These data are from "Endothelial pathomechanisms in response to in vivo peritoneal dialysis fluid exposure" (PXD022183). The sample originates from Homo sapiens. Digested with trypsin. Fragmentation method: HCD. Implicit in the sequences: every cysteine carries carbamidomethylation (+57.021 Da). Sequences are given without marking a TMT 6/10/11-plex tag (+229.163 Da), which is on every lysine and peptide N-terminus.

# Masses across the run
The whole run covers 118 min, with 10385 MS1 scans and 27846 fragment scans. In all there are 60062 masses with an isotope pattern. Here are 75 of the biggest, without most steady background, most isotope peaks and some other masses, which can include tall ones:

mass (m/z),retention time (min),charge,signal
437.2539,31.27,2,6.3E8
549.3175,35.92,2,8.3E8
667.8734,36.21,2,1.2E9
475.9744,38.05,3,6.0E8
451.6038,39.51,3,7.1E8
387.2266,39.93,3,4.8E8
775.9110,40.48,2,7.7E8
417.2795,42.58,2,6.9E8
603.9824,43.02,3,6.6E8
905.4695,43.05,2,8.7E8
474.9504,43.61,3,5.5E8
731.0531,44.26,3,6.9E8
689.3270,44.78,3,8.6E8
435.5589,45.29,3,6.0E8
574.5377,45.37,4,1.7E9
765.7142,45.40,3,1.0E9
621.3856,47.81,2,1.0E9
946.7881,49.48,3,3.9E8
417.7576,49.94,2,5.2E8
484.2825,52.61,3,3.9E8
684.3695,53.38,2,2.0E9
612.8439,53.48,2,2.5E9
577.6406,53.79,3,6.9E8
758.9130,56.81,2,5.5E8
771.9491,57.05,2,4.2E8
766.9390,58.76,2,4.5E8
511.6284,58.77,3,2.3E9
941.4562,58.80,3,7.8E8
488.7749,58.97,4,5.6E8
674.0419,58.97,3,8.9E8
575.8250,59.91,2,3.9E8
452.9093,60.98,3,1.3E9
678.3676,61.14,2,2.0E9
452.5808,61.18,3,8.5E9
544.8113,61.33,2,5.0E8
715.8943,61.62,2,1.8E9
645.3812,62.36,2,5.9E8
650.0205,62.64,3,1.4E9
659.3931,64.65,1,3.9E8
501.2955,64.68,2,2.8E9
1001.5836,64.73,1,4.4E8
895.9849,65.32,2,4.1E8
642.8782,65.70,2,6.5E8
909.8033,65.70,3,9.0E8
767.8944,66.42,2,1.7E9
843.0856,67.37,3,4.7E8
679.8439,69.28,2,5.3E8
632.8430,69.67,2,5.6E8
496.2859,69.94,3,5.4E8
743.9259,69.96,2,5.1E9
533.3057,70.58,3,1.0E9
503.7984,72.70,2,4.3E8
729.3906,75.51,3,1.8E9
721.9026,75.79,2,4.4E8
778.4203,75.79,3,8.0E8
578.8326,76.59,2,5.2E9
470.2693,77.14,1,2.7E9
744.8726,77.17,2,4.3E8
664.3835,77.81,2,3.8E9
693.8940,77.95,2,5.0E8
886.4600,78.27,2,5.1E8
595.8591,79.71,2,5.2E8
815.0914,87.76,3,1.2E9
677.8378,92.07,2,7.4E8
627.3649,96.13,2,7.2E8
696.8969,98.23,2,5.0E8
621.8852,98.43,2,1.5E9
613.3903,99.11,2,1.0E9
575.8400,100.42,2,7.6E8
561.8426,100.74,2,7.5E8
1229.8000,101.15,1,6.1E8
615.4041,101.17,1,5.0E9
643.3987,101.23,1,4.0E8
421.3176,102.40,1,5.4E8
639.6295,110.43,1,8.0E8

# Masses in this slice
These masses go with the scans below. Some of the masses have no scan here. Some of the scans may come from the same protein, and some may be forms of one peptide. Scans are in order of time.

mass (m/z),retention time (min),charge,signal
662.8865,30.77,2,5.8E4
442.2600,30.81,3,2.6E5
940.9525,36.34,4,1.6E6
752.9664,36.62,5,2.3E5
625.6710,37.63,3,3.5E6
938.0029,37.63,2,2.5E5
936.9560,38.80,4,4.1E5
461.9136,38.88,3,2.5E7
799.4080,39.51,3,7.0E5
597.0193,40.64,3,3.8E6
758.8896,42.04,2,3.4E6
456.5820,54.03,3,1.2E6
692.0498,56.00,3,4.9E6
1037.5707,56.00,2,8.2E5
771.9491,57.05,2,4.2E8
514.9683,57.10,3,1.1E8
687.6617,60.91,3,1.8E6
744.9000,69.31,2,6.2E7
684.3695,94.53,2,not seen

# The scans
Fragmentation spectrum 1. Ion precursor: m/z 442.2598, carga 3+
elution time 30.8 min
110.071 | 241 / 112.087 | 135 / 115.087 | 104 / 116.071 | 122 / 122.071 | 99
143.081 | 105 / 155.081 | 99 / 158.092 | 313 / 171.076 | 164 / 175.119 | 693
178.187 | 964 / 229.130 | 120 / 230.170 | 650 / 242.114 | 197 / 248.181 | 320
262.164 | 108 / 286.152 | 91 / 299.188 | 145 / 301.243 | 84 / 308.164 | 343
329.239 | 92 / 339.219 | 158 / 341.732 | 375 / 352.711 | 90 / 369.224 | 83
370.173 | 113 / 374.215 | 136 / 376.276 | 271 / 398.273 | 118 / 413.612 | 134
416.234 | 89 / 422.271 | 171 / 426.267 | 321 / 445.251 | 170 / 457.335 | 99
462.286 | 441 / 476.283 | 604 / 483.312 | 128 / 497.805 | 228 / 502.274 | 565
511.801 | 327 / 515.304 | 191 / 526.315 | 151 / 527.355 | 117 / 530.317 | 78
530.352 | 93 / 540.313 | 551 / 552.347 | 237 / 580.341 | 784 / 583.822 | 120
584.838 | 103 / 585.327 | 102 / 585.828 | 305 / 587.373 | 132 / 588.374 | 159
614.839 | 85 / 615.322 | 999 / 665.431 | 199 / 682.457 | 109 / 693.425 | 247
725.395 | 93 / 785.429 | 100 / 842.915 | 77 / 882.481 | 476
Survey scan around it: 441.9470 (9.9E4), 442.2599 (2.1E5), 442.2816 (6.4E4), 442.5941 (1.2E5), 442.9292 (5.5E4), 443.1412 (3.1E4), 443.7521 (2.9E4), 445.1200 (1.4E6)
Ranking:
1. GRPGLP[Oxidation]GAAGAR, 90%
From: Collagen alpha-1(III) chain (COL3A1, P02461)
Peak assignments: 112.087 [imm R-NH3], 115.087 [int AA-CO], 143.081 [int AA], 155.081 [int PG], 158.092 [y1-NH3+], 171.076 [int P[Oxidation]G], 175.119 [y1+], 229.130 [y2-NH3+], 230.170 [whole tag], 242.114 [int P[Oxidation]GA], 262.164 [b3-NH3++], 286.152 [y3-NH3+], 299.188 [b4++], 308.164 [y7++], 370.173 [int P[Oxidation]GAAG], 374.215 [y4+], 426.267 [b2-NH3+], 445.251 [y5+], 476.283 [b8++], 502.274 [y6+], 511.801 [b9++], 540.313 [b10++], 580.341 [b4-NH3+], 615.322 [y7+], 693.425 [b5-NH3+], 785.429 [y9+], 882.481 [y10+]

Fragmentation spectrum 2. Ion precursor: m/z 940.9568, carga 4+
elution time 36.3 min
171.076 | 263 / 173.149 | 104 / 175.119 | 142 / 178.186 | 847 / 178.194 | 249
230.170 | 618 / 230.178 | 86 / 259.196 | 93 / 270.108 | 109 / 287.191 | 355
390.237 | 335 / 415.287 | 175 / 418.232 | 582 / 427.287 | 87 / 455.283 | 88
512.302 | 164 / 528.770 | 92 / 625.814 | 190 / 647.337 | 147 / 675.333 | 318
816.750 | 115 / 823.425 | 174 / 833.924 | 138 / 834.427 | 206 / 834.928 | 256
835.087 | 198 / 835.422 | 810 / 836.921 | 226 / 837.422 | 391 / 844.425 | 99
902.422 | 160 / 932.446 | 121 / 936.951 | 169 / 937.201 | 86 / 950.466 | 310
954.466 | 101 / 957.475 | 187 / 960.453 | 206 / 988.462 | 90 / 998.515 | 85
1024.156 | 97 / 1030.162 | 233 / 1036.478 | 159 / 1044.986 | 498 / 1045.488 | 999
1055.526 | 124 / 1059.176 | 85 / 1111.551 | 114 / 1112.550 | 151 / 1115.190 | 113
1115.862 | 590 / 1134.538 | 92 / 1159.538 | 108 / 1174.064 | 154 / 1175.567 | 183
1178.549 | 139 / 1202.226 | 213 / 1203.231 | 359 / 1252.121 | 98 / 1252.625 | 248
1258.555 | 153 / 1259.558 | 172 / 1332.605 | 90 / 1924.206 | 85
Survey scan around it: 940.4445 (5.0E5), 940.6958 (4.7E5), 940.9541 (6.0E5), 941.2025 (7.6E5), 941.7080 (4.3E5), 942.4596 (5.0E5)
Ranking:
1. GMP[Oxidation]GSP[Oxidation]GGPGSDGKP[Oxidation]GPP[Oxidation]GSQGESGRP[Oxidation]GPP[Oxidation]GPSGPR, 30%
From: Collagen alpha-1(III) chain (COL3A1, P02461), if the peptide is right
Peak assignments: 175.119 [y1+], 230.170 [whole tag], 259.196 [a1+], 287.191 [b1+], 390.237 [a2+], 418.232 [b2+], 625.814 [y13++], 647.337 [a5+], 675.333 [b5+], 835.087 [y24+++], 836.921 [b14++], 837.422 [y9+], 902.422 [b8+], 950.466 [y10+], 988.462 [y21++], 1036.478 [y22-NH3++], 1044.986 [y22++], 1045.488 [y22++ iso1], 1115.190 [y34+++], 1115.862 [b32+++], 1252.121 [y24++], 1252.625 [y24++ iso1], 1258.555 [b12+], 1259.558 [b12+ iso1]

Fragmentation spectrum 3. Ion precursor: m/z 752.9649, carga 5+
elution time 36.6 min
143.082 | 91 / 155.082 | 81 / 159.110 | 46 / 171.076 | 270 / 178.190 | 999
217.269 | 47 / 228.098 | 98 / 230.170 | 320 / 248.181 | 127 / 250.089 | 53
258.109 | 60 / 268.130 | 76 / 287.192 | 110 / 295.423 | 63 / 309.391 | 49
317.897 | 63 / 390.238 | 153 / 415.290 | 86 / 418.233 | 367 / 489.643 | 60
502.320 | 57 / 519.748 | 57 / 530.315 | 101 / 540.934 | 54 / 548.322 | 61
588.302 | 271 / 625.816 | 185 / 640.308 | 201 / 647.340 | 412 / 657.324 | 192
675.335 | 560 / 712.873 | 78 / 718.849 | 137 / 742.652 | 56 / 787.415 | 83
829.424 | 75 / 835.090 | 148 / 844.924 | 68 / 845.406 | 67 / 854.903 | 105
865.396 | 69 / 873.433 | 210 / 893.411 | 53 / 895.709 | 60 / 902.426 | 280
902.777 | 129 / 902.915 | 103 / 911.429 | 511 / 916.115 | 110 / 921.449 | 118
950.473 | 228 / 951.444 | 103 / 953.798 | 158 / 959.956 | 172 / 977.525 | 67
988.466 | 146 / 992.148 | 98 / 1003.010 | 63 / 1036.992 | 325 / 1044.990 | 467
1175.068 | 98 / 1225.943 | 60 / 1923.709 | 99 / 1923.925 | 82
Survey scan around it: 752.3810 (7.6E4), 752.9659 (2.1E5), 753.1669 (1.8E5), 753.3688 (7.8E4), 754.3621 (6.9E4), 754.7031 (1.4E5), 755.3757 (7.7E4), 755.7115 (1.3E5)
Ranking:
1. GMP[Oxidation]GSP[Oxidation]GGP[Oxidation]GSDGKPGPP[Oxidation]GSQGESGRP[Oxidation]GPP[Oxidation]GPSGPR, 30%
From: Collagen alpha-1(III) chain (COL3A1, P02461), if the peptide is right
Peak assignments: 143.082 [int P[Oxidation]G-CO], 155.082 [int PG], 171.076 [int P[Oxidation]G], 228.098 [int P[Oxidation]GG], 230.170 [whole tag], 258.109 [int P[Oxidation]GS], 268.130 [int GPP[Oxidation]], 287.192 [b1+], 390.238 [a2+], 415.290 [int GK], 418.233 [b2+], 530.315 [int DGK], 588.302 [b4+], 625.816 [y13++], 640.308 [y20+++], 647.340 [a5+], 657.324 [b5-H2O+], 675.335 [b5+], 718.849 [y15++], 787.415 [int P[Oxidation]GSDGK], 844.924 [b14++], 845.406 [b7+], 854.903 [y18++], 902.426 [b8+], 902.915 [y19-NH3++], 911.429 [y19++], 916.115 [y27+++], 950.473 [y10+], 951.444 [y20-NH3++], 953.798 [y28+++], 959.956 [y20++], 988.466 [y21++], 1036.992 [y22++]

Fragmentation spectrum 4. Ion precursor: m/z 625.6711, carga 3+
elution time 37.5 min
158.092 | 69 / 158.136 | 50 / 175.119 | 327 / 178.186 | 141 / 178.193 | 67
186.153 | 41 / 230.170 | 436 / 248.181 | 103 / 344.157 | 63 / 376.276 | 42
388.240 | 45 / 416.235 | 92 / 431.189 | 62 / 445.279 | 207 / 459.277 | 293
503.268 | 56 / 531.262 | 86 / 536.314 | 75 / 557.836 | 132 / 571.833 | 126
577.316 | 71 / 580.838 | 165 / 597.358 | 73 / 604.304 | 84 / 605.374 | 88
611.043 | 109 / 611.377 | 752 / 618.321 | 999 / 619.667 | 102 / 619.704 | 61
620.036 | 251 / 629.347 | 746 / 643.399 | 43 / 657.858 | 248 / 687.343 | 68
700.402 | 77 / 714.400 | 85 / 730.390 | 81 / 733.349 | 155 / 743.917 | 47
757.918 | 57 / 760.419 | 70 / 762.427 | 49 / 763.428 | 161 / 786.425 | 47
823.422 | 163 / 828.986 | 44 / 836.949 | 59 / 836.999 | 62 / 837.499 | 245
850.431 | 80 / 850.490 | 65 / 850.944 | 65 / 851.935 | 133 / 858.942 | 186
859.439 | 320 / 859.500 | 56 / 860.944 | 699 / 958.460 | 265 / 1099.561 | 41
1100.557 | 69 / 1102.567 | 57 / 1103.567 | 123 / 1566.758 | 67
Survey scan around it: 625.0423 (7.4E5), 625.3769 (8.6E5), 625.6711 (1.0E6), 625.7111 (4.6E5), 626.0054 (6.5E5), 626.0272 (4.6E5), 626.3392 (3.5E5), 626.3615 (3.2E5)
Ranking:
1. GESGKPGAN[Deamidated]GLSGER, 99%
From: Collagen alpha-1(III) chain (COL3A1, P02461)
Peak assignments: 158.092 [y1-NH3+], 175.119 [y1+], 230.170 [whole tag], 344.157 [y3-NH3+], 388.240 [a2+], 416.235 [b2+], 431.189 [y4-NH3+], 459.277 [b5++], 503.268 [b3+], 536.314 [b7++], 571.833 [b8++], 618.321 [y6+], 619.667 [prec-H2O+++], 629.347 [b9++], 657.858 [b10++], 714.400 [b11++], 730.390 [y13++], 733.349 [y7+], 757.918 [b12++], 786.425 [b13++], 850.944 [b14++], 958.460 [y10+]

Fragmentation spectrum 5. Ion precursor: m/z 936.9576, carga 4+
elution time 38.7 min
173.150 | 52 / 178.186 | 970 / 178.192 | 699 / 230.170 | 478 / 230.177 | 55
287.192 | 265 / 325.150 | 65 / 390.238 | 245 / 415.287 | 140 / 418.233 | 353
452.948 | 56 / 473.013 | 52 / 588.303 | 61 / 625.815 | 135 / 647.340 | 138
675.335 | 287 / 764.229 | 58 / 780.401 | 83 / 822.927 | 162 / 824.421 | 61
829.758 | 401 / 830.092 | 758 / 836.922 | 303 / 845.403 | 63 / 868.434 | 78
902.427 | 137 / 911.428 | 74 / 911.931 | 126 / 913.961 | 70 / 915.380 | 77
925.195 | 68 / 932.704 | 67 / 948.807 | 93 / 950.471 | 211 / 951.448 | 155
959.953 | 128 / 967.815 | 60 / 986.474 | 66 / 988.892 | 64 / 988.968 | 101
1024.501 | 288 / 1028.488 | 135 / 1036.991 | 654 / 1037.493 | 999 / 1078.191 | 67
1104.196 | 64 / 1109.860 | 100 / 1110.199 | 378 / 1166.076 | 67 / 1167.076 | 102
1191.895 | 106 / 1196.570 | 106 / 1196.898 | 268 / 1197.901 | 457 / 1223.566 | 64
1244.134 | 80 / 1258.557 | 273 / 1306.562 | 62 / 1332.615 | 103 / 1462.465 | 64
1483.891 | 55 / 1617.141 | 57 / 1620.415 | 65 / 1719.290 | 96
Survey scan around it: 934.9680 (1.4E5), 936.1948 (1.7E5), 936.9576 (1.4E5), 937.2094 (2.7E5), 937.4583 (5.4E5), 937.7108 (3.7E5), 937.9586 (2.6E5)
Ranking:
1. GMP[Oxidation]GSP[Oxidation]GGPGSDGKPGPP[Oxidation]GSQGESGRP[Oxidation]GPP[Oxidation]GPSGPR, 35%
From: Collagen alpha-1(III) chain (COL3A1, P02461), if the peptide is right
Peak assignments: 230.170 [whole tag], 287.192 [b1+], 325.150 [int P[Oxidation]GGP], 390.238 [a2+], 418.233 [b2+], 588.303 [b4+], 625.815 [y13++], 647.340 [a5+], 675.335 [b5+], 780.401 [y8+], 829.758 [y24+++], 830.092 [y24+++ iso1], 836.922 [b14++], 845.403 [b7+], 902.427 [b8+], 911.428 [y19++], 911.931 [y19++ iso1], 913.961 [b16++], 932.704 [prec-NH3++++], 950.471 [y10+], 951.448 [y20-NH3++], 959.953 [y20++], 986.474 [y30+++], 1028.488 [y22-NH3++], 1036.991 [y22++], 1037.493 [y22++ iso1], 1078.191 [b31+++], 1109.860 [y34+++], 1110.199 [y34+++ iso1], 1244.134 [y24++], 1258.557 [b12+]

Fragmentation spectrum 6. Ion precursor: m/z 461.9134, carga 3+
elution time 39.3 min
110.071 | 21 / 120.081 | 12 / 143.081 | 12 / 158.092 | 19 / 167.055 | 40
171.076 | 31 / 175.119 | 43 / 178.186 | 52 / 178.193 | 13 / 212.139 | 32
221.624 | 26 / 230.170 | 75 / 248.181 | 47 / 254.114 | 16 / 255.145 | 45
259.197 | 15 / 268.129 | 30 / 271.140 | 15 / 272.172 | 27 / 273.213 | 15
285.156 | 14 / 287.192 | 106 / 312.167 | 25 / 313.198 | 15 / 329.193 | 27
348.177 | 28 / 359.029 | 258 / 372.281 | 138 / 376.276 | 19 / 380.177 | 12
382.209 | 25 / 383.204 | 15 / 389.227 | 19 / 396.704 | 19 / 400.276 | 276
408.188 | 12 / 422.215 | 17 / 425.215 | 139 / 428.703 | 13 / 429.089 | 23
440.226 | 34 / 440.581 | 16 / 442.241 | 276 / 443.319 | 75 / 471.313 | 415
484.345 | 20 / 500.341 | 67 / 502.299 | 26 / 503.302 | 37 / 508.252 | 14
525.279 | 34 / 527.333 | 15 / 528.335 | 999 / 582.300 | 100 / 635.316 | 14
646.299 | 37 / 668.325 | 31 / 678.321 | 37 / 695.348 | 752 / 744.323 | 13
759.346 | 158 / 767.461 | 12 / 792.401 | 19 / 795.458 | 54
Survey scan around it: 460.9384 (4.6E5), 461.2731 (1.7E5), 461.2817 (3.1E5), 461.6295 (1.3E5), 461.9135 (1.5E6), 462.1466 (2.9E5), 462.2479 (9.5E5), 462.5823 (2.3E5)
Ranking:
1. GLAGPP[Oxidation]GM[Oxidation]P[Oxidation]GPR, 90%
From: Collagen alpha-1(III) chain (COL3A1, P02461)
Peak assignments: 143.081 [int P[Oxidation]G-CO], 158.092 [y1-NH3+], 171.076 [int P[Oxidation]G], 175.119 [y1+], 221.624 [y4++], 230.170 [whole tag], 255.145 [y2-NH3+], 259.197 [a1+], 268.129 [int GPP[Oxidation]], 272.172 [y2+], 287.192 [b1+], 312.167 [y3-NH3+], 329.193 [y3+], 348.177 [y7-CH4SO++], 372.281 [a2+], 380.177 [y7++], 396.704 [y8-CH4SO++], 400.276 [b2+], 425.215 [y4-NH3+], 428.703 [y8++], 440.581 [prec-CH4SO+++], 442.241 [y4+], 443.319 [a3+], 471.313 [b3+], 500.341 [a4+], 525.279 [y5-CH4SO+], 528.335 [b4+], 582.300 [y6-CH4SO+], 646.299 [y6+], 695.348 [y7-CH4SO+], 759.346 [y7+], 767.461 [a7+], 792.401 [y8-CH4SO+], 795.458 [b7+]

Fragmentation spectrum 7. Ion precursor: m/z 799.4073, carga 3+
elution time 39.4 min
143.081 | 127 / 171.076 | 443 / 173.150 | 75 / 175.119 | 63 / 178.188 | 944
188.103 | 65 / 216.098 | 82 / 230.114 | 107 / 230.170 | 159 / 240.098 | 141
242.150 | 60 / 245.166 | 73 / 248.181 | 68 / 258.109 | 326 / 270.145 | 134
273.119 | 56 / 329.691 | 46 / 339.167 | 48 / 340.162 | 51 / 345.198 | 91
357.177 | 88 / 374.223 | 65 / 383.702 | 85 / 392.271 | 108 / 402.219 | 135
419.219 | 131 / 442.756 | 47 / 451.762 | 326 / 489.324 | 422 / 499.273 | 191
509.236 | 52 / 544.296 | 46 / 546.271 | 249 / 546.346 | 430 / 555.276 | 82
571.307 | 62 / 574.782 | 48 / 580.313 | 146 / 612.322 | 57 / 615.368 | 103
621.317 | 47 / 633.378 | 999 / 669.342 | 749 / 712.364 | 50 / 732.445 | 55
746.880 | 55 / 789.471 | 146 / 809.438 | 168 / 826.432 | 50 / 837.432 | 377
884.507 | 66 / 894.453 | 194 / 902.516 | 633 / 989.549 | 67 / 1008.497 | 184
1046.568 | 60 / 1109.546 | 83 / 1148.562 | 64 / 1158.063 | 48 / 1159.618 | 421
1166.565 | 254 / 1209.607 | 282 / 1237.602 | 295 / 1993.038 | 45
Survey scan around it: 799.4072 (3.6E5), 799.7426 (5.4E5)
Ranking:
1. DGPP[Oxidation]GPAGNTGAP[Oxidation]GSP[Oxidation]GVSGP[Oxidation]K, 90%
From: Collagen alpha-1(III) chain (COL3A1, P02461)
Peak assignments: 143.081 [int P[Oxidation]G-CO], 171.076 [int P[Oxidation]G], 188.103 [int NT-CO], 216.098 [int NT], 230.114 [int TGA], 230.170 [whole tag], 240.098 [int P[Oxidation]GS-H2O], 245.166 [y2++], 258.109 [int P[Oxidation]GS], 270.145 [int P[Oxidation]GV], 273.119 [int GNT], 339.167 [int P[Oxidation]GPA], 340.162 [int PAGN], 345.198 [b1+], 357.177 [int SP[Oxidation]GV], 374.223 [a2+], 402.219 [b2+], 442.756 [y7-H2O++], 451.762 [y7++], 489.324 [y2+], 499.273 [b3+], 546.346 [y3+], 571.307 [y10-H2O++], 580.313 [y10++], 612.322 [b4+], 615.368 [y4-H2O+], 633.378 [y4+], 669.342 [b5+], 732.445 [y5+], 789.471 [y6+], 809.438 [a7+], 837.432 [b7+], 884.507 [y7-H2O+], 894.453 [b8+], 902.516 [y7+], 989.549 [y8+], 1008.497 [b9+], 1046.568 [y9+], 1109.546 [b10+], 1148.562 [b11-H2O+], 1159.618 [y10+], 1166.565 [b11+], 1209.607 [a12+], 1237.602 [b12+]

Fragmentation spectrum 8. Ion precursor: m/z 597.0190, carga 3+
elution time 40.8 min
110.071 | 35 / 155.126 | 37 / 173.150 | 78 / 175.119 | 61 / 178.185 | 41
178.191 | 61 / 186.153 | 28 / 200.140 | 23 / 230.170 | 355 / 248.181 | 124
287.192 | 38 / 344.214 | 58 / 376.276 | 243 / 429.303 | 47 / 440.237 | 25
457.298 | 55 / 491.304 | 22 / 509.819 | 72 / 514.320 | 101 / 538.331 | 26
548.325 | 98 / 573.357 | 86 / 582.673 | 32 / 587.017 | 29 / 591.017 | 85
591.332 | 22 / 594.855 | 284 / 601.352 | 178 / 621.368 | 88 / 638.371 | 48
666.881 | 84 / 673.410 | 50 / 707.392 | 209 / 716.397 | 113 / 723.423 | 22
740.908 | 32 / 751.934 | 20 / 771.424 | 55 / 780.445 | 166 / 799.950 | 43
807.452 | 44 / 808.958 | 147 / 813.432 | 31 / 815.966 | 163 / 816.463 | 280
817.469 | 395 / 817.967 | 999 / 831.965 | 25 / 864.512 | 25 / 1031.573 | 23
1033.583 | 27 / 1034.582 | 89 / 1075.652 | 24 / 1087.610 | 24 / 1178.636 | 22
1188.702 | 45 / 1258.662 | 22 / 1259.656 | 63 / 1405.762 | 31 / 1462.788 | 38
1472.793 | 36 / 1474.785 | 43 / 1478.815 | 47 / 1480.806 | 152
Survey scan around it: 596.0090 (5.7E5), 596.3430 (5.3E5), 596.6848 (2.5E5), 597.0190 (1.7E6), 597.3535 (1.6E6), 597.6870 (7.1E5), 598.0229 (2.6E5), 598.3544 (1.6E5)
Ranking:
1. GGLGSP[Oxidation]GP[Oxidation]KGDK, 90%
From: Collagen alpha-1(III) chain (COL3A1, P02461)
Peak assignments: 230.170 [whole tag], 287.192 [b1+], 344.214 [b2+], 376.276 [y1+], 429.303 [a3+], 457.298 [b3+], 491.304 [y2+], 509.819 [y5++], 514.320 [b4+], 538.331 [y6++], 548.325 [y3+], 573.357 [a5+], 591.017 [prec-H2O+++], 594.855 [y7++], 601.352 [b5+], 621.368 [b9++], 638.371 [y8++], 666.881 [y9++], 707.392 [b11++], 723.423 [y10++], 751.934 [y11++], 771.424 [b7+], 813.432 [int P[Oxidation]GP[Oxidation]KGD], 1075.652 [y6+], 1188.702 [y7+]

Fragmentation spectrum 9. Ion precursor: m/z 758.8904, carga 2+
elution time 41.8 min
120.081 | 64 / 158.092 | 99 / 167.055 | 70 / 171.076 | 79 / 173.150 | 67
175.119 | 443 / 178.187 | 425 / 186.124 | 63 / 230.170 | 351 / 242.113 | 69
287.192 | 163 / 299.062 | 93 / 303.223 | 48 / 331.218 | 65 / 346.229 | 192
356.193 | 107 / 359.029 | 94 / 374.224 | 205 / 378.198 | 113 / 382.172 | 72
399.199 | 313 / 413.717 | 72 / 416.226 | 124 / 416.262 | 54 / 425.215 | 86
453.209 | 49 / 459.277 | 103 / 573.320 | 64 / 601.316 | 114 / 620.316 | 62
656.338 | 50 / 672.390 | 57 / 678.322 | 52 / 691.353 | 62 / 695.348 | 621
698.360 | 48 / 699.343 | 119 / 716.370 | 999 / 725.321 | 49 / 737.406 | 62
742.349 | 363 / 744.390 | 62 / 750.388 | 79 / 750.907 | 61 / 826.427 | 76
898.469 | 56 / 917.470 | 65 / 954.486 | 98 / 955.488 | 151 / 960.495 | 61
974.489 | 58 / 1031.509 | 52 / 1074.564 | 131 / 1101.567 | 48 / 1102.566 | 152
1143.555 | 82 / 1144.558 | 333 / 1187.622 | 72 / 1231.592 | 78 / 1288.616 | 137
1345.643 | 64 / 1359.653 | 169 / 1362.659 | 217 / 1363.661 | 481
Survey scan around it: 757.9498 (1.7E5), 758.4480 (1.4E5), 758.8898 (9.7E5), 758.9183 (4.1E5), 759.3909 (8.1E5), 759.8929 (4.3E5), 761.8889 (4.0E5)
Ranking:
1. GSP[Oxidation]GGPGAAGFP[Oxidation]GAR, 70%
From: Collagen alpha-1(III) chain (COL3A1, P02461), if the peptide is right
Peak assignments: 120.081 [imm F], 158.092 [y1-NH3+], 175.119 [y1+], 230.170 [whole tag], 242.113 [int P[Oxidation]GA], 287.192 [b1+], 346.229 [a2+], 374.224 [b2+], 382.172 [int P[Oxidation]GGPG], 399.199 [y4-NH3+], 416.226 [y4+], 453.209 [int P[Oxidation]GGPGA], 459.277 [a3+], 573.320 [a5+], 601.316 [b5+], 620.316 [y6+], 691.353 [y7+], 826.427 [b8+], 954.486 [b10+], 1143.555 [y13+]

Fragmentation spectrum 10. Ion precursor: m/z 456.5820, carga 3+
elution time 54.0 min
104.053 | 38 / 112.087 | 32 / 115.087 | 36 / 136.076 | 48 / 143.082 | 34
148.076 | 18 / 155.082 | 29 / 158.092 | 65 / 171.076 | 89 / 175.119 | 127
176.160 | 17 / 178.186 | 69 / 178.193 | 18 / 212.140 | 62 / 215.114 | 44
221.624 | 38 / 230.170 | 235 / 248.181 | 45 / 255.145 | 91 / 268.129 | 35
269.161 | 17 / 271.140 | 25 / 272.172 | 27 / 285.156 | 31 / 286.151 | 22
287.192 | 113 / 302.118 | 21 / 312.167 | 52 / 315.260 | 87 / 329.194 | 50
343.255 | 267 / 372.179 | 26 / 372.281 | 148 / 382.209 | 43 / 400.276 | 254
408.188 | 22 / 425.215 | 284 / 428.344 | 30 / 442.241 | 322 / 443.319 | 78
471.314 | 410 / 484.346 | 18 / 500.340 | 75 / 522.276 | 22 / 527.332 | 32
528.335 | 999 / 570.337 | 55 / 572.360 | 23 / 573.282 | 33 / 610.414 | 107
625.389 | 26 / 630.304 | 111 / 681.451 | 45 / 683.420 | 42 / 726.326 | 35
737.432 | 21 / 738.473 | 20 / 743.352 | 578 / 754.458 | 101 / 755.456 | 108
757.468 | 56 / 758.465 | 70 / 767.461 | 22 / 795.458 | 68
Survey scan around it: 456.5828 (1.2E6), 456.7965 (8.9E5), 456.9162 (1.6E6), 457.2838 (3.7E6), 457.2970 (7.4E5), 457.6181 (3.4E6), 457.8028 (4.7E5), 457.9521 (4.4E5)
Relative to scan 6, this peptide measures about 15.99 Da lighter. Recurring here: scan 6's b3+, b4+, b7+, y1+, y2+, y3+, y4+ and y4++. Shifted by that mass, divided by the ion's charge: that scan's y6+ to 630.304, y7+ to 743.352, y7++ to 372.179.
Ranking:
1. GLAGPP[Oxidation]GMP[Oxidation]GPR, 90%
From: Collagen alpha-1(III) chain (COL3A1, P02461)
Peak assignments: 104.053 [imm M], 112.087 [imm R-NH3], 143.082 [int P[Oxidation]G-CO], 155.082 [int GP], 158.092 [y1-NH3+], 171.076 [int P[Oxidation]G], 175.119 [y1+], 221.624 [y4++], 230.170 [whole tag], 255.145 [y2-NH3+], 268.129 [int GPP[Oxidation]], 272.172 [y2+], 287.192 [b1+], 302.118 [int P[Oxidation]GM], 312.167 [y3-NH3+], 329.194 [y3+], 372.179 [y7++], 372.281 [a2+], 400.276 [b2+], 425.215 [y4-NH3+], 442.241 [y4+], 443.319 [a3+], 471.314 [b3+], 500.340 [a4+], 528.335 [b4+], 573.282 [y5+], 625.389 [b5+], 630.304 [y6+], 726.326 [y7-NH3+], 743.352 [y7+], 767.461 [a7+], 795.458 [b7+]

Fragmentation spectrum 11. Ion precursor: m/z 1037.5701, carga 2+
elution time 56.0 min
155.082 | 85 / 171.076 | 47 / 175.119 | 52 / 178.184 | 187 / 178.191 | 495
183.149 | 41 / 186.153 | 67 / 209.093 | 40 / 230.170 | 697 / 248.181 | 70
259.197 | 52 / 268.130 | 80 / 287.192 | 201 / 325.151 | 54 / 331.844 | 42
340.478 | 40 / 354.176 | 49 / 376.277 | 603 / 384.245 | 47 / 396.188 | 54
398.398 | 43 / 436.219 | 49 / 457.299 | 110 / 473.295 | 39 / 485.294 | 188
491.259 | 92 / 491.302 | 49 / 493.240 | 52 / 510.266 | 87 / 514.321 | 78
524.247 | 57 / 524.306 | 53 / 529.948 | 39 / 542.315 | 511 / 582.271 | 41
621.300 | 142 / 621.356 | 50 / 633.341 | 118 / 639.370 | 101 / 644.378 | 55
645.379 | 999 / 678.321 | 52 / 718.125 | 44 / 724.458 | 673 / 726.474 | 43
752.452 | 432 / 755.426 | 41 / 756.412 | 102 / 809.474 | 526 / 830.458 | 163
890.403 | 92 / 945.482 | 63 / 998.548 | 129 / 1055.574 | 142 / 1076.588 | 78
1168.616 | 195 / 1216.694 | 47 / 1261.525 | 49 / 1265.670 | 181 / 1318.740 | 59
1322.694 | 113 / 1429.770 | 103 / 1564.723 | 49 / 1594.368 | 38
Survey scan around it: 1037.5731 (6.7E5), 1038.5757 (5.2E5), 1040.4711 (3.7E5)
Ranking:
1. GPTGPIGPP[Oxidation]GPAGQPGDK, 75%
From: Collagen alpha-1(III) chain (COL3A1, P02461), if the peptide is right
Peak assignments: 155.082 [int GP], 171.076 [int P[Oxidation]G], 230.170 [whole tag], 259.197 [a1+], 268.130 [int GPP[Oxidation]], 287.192 [b1+], 325.151 [int GPP[Oxidation]G], 354.176 [int PAGQ], 376.277 [y1+], 384.245 [b2+], 396.188 [int P[Oxidation]GPAG], 436.219 [int PP[Oxidation]GPA], 457.299 [a3+], 473.295 [y2-H2O+], 485.294 [b3+], 491.302 [y2+], 493.240 [int PP[Oxidation]GPAG], 514.321 [a4+], 524.247 [int P[Oxidation]GPAGQ], 524.306 [b4-H2O+], 542.315 [b4+], 621.356 [b5-H2O+], 633.341 [y11++], 639.370 [b5+], 645.379 [y4+], 724.458 [a6+], 752.452 [b6+], 755.426 [y5-H2O+], 756.412 [y5-NH3+], 809.474 [b7+], 830.458 [y6+], 998.548 [y8+], 1055.574 [y9+], 1076.588 [b10+], 1168.616 [y10+], 1265.670 [y11+], 1322.694 [y12+], 1429.770 [b14+]

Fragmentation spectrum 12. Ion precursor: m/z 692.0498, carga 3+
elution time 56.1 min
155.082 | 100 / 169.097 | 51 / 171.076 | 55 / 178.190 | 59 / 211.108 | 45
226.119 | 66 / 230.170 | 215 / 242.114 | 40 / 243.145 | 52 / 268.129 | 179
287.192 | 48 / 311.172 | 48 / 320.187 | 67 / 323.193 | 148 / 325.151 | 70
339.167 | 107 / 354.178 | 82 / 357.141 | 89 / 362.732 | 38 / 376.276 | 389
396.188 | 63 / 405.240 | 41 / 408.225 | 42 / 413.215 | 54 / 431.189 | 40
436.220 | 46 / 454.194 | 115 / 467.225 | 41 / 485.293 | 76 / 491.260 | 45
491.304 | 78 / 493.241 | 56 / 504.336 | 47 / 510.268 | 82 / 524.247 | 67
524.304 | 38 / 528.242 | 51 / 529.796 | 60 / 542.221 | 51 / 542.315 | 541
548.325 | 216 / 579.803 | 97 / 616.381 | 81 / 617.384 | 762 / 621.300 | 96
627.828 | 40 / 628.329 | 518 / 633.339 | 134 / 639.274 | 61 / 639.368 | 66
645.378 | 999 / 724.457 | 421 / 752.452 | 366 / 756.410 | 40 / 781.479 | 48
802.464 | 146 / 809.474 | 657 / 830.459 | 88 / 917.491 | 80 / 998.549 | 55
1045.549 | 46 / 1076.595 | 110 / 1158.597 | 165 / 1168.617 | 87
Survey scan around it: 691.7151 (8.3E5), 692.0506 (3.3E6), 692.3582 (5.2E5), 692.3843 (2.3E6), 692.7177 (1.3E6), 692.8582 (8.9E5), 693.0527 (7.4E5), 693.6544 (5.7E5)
Ranking:
1. GPTGPIGPP[Oxidation]GPAGQPGDK, 70%
From: Collagen alpha-1(III) chain (COL3A1, P02461), if the peptide is right
Peak assignments: 155.082 [int GP], 169.097 [int PA], 171.076 [int P[Oxidation]G], 211.108 [int PP[Oxidation]], 226.119 [int QP], 230.170 [whole tag], 268.129 [int GPP[Oxidation]], 287.192 [b1+], 323.193 [y4++], 325.151 [int GPP[Oxidation]G], 339.167 [int P[Oxidation]GPA], 354.178 [int PAGQ], 376.276 [y1+], 396.188 [int P[Oxidation]GPAG], 436.220 [int PP[Oxidation]GPA], 485.293 [b3+], 491.260 [y8-NH3++], 491.304 [y2+], 493.241 [int PP[Oxidation]GPAG], 524.247 [int P[Oxidation]GPAGQ], 524.304 [b4-H2O+], 542.315 [b4+], 548.325 [y3+], 633.339 [y11++], 639.368 [b5+], 645.378 [y4+], 724.457 [a6+], 752.452 [b6+], 756.410 [y5-NH3+], 781.479 [a7+], 809.474 [b7+], 830.459 [y6+], 998.549 [y8+], 1076.595 [b10+], 1168.617 [y10+]

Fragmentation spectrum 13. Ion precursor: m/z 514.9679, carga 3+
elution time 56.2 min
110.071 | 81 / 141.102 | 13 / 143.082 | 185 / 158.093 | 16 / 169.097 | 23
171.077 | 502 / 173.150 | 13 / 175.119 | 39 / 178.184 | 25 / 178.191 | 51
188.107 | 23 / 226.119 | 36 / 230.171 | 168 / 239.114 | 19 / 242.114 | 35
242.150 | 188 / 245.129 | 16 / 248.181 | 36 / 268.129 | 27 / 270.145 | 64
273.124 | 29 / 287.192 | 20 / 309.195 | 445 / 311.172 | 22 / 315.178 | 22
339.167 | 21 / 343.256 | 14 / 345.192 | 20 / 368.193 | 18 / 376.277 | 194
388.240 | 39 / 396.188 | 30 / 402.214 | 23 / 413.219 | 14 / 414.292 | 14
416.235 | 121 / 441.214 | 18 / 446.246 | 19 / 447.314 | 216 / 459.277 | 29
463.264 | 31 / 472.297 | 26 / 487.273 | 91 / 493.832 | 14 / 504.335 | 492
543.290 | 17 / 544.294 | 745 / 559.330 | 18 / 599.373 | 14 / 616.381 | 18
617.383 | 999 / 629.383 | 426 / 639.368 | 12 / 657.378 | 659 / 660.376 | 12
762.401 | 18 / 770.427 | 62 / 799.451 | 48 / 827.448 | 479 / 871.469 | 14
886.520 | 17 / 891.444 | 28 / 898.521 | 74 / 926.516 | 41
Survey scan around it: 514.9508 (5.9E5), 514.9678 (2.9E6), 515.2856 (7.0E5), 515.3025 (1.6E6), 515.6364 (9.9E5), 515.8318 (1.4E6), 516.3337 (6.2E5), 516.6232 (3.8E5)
Ranking:
1. GEAGIP[Oxidation]GVP[Oxidation]GAK, 90%
From: Collagen alpha-1(III) chain (COL3A1, P02461)
Peak assignments: 143.082 [int P[Oxidation]G-CO], 171.077 [int P[Oxidation]G], 230.171 [whole tag], 242.114 [int P[Oxidation]GA], 242.150 [int AGI], 270.145 [int P[Oxidation]GV], 287.192 [b1+], 309.195 [y4++], 376.277 [y1+], 388.240 [a2+], 416.235 [b2+], 447.314 [y2+], 459.277 [a3+], 487.273 [b3+], 504.335 [y3+], 544.294 [b4+], 599.373 [y4-H2O+], 617.383 [y4+], 629.383 [a5+], 639.368 [b5-H2O+], 657.378 [b5+], 770.427 [b6+], 799.451 [a7+], 827.448 [b7+], 886.520 [y7+], 898.521 [a8+], 926.516 [b8+]

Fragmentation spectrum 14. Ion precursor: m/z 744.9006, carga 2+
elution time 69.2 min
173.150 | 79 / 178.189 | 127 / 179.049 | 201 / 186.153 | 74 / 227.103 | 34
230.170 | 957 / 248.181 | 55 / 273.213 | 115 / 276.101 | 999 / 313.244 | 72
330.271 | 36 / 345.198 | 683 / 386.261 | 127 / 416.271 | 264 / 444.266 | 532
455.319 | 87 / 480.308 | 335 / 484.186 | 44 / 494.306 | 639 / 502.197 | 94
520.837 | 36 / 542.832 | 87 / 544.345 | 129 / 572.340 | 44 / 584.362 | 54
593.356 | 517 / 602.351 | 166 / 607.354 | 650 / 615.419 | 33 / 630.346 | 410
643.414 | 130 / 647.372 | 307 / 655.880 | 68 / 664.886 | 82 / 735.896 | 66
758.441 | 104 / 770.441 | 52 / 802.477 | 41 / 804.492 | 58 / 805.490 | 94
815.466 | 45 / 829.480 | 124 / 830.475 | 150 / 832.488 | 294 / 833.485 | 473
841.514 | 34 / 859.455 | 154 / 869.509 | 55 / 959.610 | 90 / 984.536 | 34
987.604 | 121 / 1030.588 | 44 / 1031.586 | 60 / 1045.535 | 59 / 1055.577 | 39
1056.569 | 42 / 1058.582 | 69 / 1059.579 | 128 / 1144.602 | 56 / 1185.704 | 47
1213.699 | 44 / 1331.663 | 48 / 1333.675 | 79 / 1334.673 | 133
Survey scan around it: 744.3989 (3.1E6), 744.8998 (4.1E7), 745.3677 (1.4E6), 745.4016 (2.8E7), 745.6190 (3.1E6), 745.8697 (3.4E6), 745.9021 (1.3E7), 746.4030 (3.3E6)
Ranking:
1. DVWKPEPC, 99%
From: Collagen alpha-1(III) chain (COL3A1, P02461) (or a close relative)
Peak assignments: 179.049 [y1+], 227.103 [int PE], 230.170 [whole tag], 276.101 [y2+], 345.198 [b1+], 416.271 [a2+], 444.266 [b2+], 455.319 [int KP], 484.186 [y4-H2O+], 494.306 [b4++], 502.197 [y4+], 542.832 [b5++], 544.345 [int WK], 584.362 [int KPE], 602.351 [a3+], 607.354 [b6++], 630.346 [b3+], 643.414 [int VWK], 647.372 [b7-NH3++], 655.880 [b7++], 735.896 [prec-H2O++], 770.441 [int WKPE], 859.455 [y5+], 959.610 [a4+], 987.604 [b4+], 1045.535 [y6+], 1144.602 [y7+], 1185.704 [a6+], 1213.699 [b6+]

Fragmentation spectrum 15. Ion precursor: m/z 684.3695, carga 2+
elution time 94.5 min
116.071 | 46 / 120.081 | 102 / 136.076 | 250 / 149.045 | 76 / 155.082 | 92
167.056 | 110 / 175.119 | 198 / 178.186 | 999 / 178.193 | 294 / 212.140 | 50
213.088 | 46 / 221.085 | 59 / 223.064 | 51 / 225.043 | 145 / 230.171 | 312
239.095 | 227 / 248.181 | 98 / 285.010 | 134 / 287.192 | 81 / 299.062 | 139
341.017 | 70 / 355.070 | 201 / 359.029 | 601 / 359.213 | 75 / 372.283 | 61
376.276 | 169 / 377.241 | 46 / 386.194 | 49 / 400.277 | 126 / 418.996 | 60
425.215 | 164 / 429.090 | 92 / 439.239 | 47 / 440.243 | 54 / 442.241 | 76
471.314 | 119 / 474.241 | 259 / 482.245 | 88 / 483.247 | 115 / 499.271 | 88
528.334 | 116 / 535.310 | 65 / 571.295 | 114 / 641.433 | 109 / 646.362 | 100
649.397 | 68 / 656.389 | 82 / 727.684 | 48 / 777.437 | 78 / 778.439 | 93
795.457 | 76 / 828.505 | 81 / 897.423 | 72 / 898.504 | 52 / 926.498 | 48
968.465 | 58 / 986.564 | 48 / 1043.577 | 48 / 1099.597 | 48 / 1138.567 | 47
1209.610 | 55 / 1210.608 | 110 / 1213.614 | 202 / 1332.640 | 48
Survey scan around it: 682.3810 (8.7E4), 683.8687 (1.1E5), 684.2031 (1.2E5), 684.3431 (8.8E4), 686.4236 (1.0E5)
The same neutral mass as scan 10, at another charge, but 41 min later. The peaks in common include that scan's b1+, b2+, b3+, b4+, b7+, y1+ and y4+.
Ranking:
1. GLAGPP[Oxidation]GMP[Oxidation]GPR, 65%
From: Collagen alpha-1(III) chain (COL3A1, P02461), if the peptide is right
Peak assignments: 175.119 [y1+], 230.171 [whole tag], 287.192 [b1+], 372.283 [a2+], 400.277 [b2+], 425.215 [y4-NH3+], 442.241 [y4+], 471.314 [b3+], 528.334 [b4+], 795.457 [b7+], 897.423 [y9+], 898.504 [a8+], 926.498 [b8+], 968.465 [y10+]

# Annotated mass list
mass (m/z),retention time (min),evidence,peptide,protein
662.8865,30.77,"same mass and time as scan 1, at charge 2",GRPGLP[Oxidation]GAAGAR,COL3A1
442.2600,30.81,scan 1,GRPGLP[Oxidation]GAAGAR,COL3A1
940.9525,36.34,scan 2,GMP[Oxidation]GSP[Oxidation]GGPGSDGKP[Oxidation]GPP[Oxidation]GSQGESGRP[Oxidation]GPP[Oxidation]GPSGPR (only a guess),"COL3A1, if the peptide is right"
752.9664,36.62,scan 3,GMP[Oxidation]GSP[Oxidation]GGP[Oxidation]GSDGKPGPP[Oxidation]GSQGESGRP[Oxidation]GPP[Oxidation]GPSGPR (only a guess),"COL3A1, if the peptide is right"
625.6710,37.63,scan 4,GESGKPGAN[Deamidated]GLSGER,COL3A1
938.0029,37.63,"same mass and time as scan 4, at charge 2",GESGKPGAN[Deamidated]GLSGER,COL3A1
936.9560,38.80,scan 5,GMP[Oxidation]GSP[Oxidation]GGPGSDGKPGPP[Oxidation]GSQGESGRP[Oxidation]GPP[Oxidation]GPSGPR (only a guess),"COL3A1, if the peptide is right"
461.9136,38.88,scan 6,GLAGPP[Oxidation]GM[Oxidation]P[Oxidation]GPR,COL3A1
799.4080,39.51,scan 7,DGPP[Oxidation]GPAGNTGAP[Oxidation]GSP[Oxidation]GVSGP[Oxidation]K,COL3A1
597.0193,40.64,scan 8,GGLGSP[Oxidation]GP[Oxidation]KGDK,COL3A1
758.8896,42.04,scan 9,GSP[Oxidation]GGPGAAGFP[Oxidation]GAR (uncertain),"COL3A1, if the peptide is right"
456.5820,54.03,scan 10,GLAGPP[Oxidation]GMP[Oxidation]GPR,COL3A1
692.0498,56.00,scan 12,GPTGPIGPP[Oxidation]GPAGQPGDK (uncertain),"COL3A1, if the peptide is right"
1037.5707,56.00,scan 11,GPTGPIGPP[Oxidation]GPAGQPGDK (uncertain),"COL3A1, if the peptide is right"
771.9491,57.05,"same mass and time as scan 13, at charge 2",GEAGIP[Oxidation]GVP[Oxidation]GAK,COL3A1
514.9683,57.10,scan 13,GEAGIP[Oxidation]GVP[Oxidation]GAK,COL3A1
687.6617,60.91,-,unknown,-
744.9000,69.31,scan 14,DVWKPEPC,COL3A1 (or a close relative)
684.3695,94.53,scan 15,GLAGPP[Oxidation]GMP[Oxidation]GPR (uncertain),"COL3A1, if the peptide is right"

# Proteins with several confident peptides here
- Scans 1, 4, 6, 7, 8, 10, 13 and 14: 7 peptides of Collagen alpha-1(III) chain (COL3A1, P02461). These scans cover residues 43-50, 309-320, 450-461, 732-743, 902-923, 957-968 and 978-992 of its 1466 residues. 1 of the peptides could also come from a close relative. Scans 2, 3, 5, 9, 11, 12 and 15 may belong here too.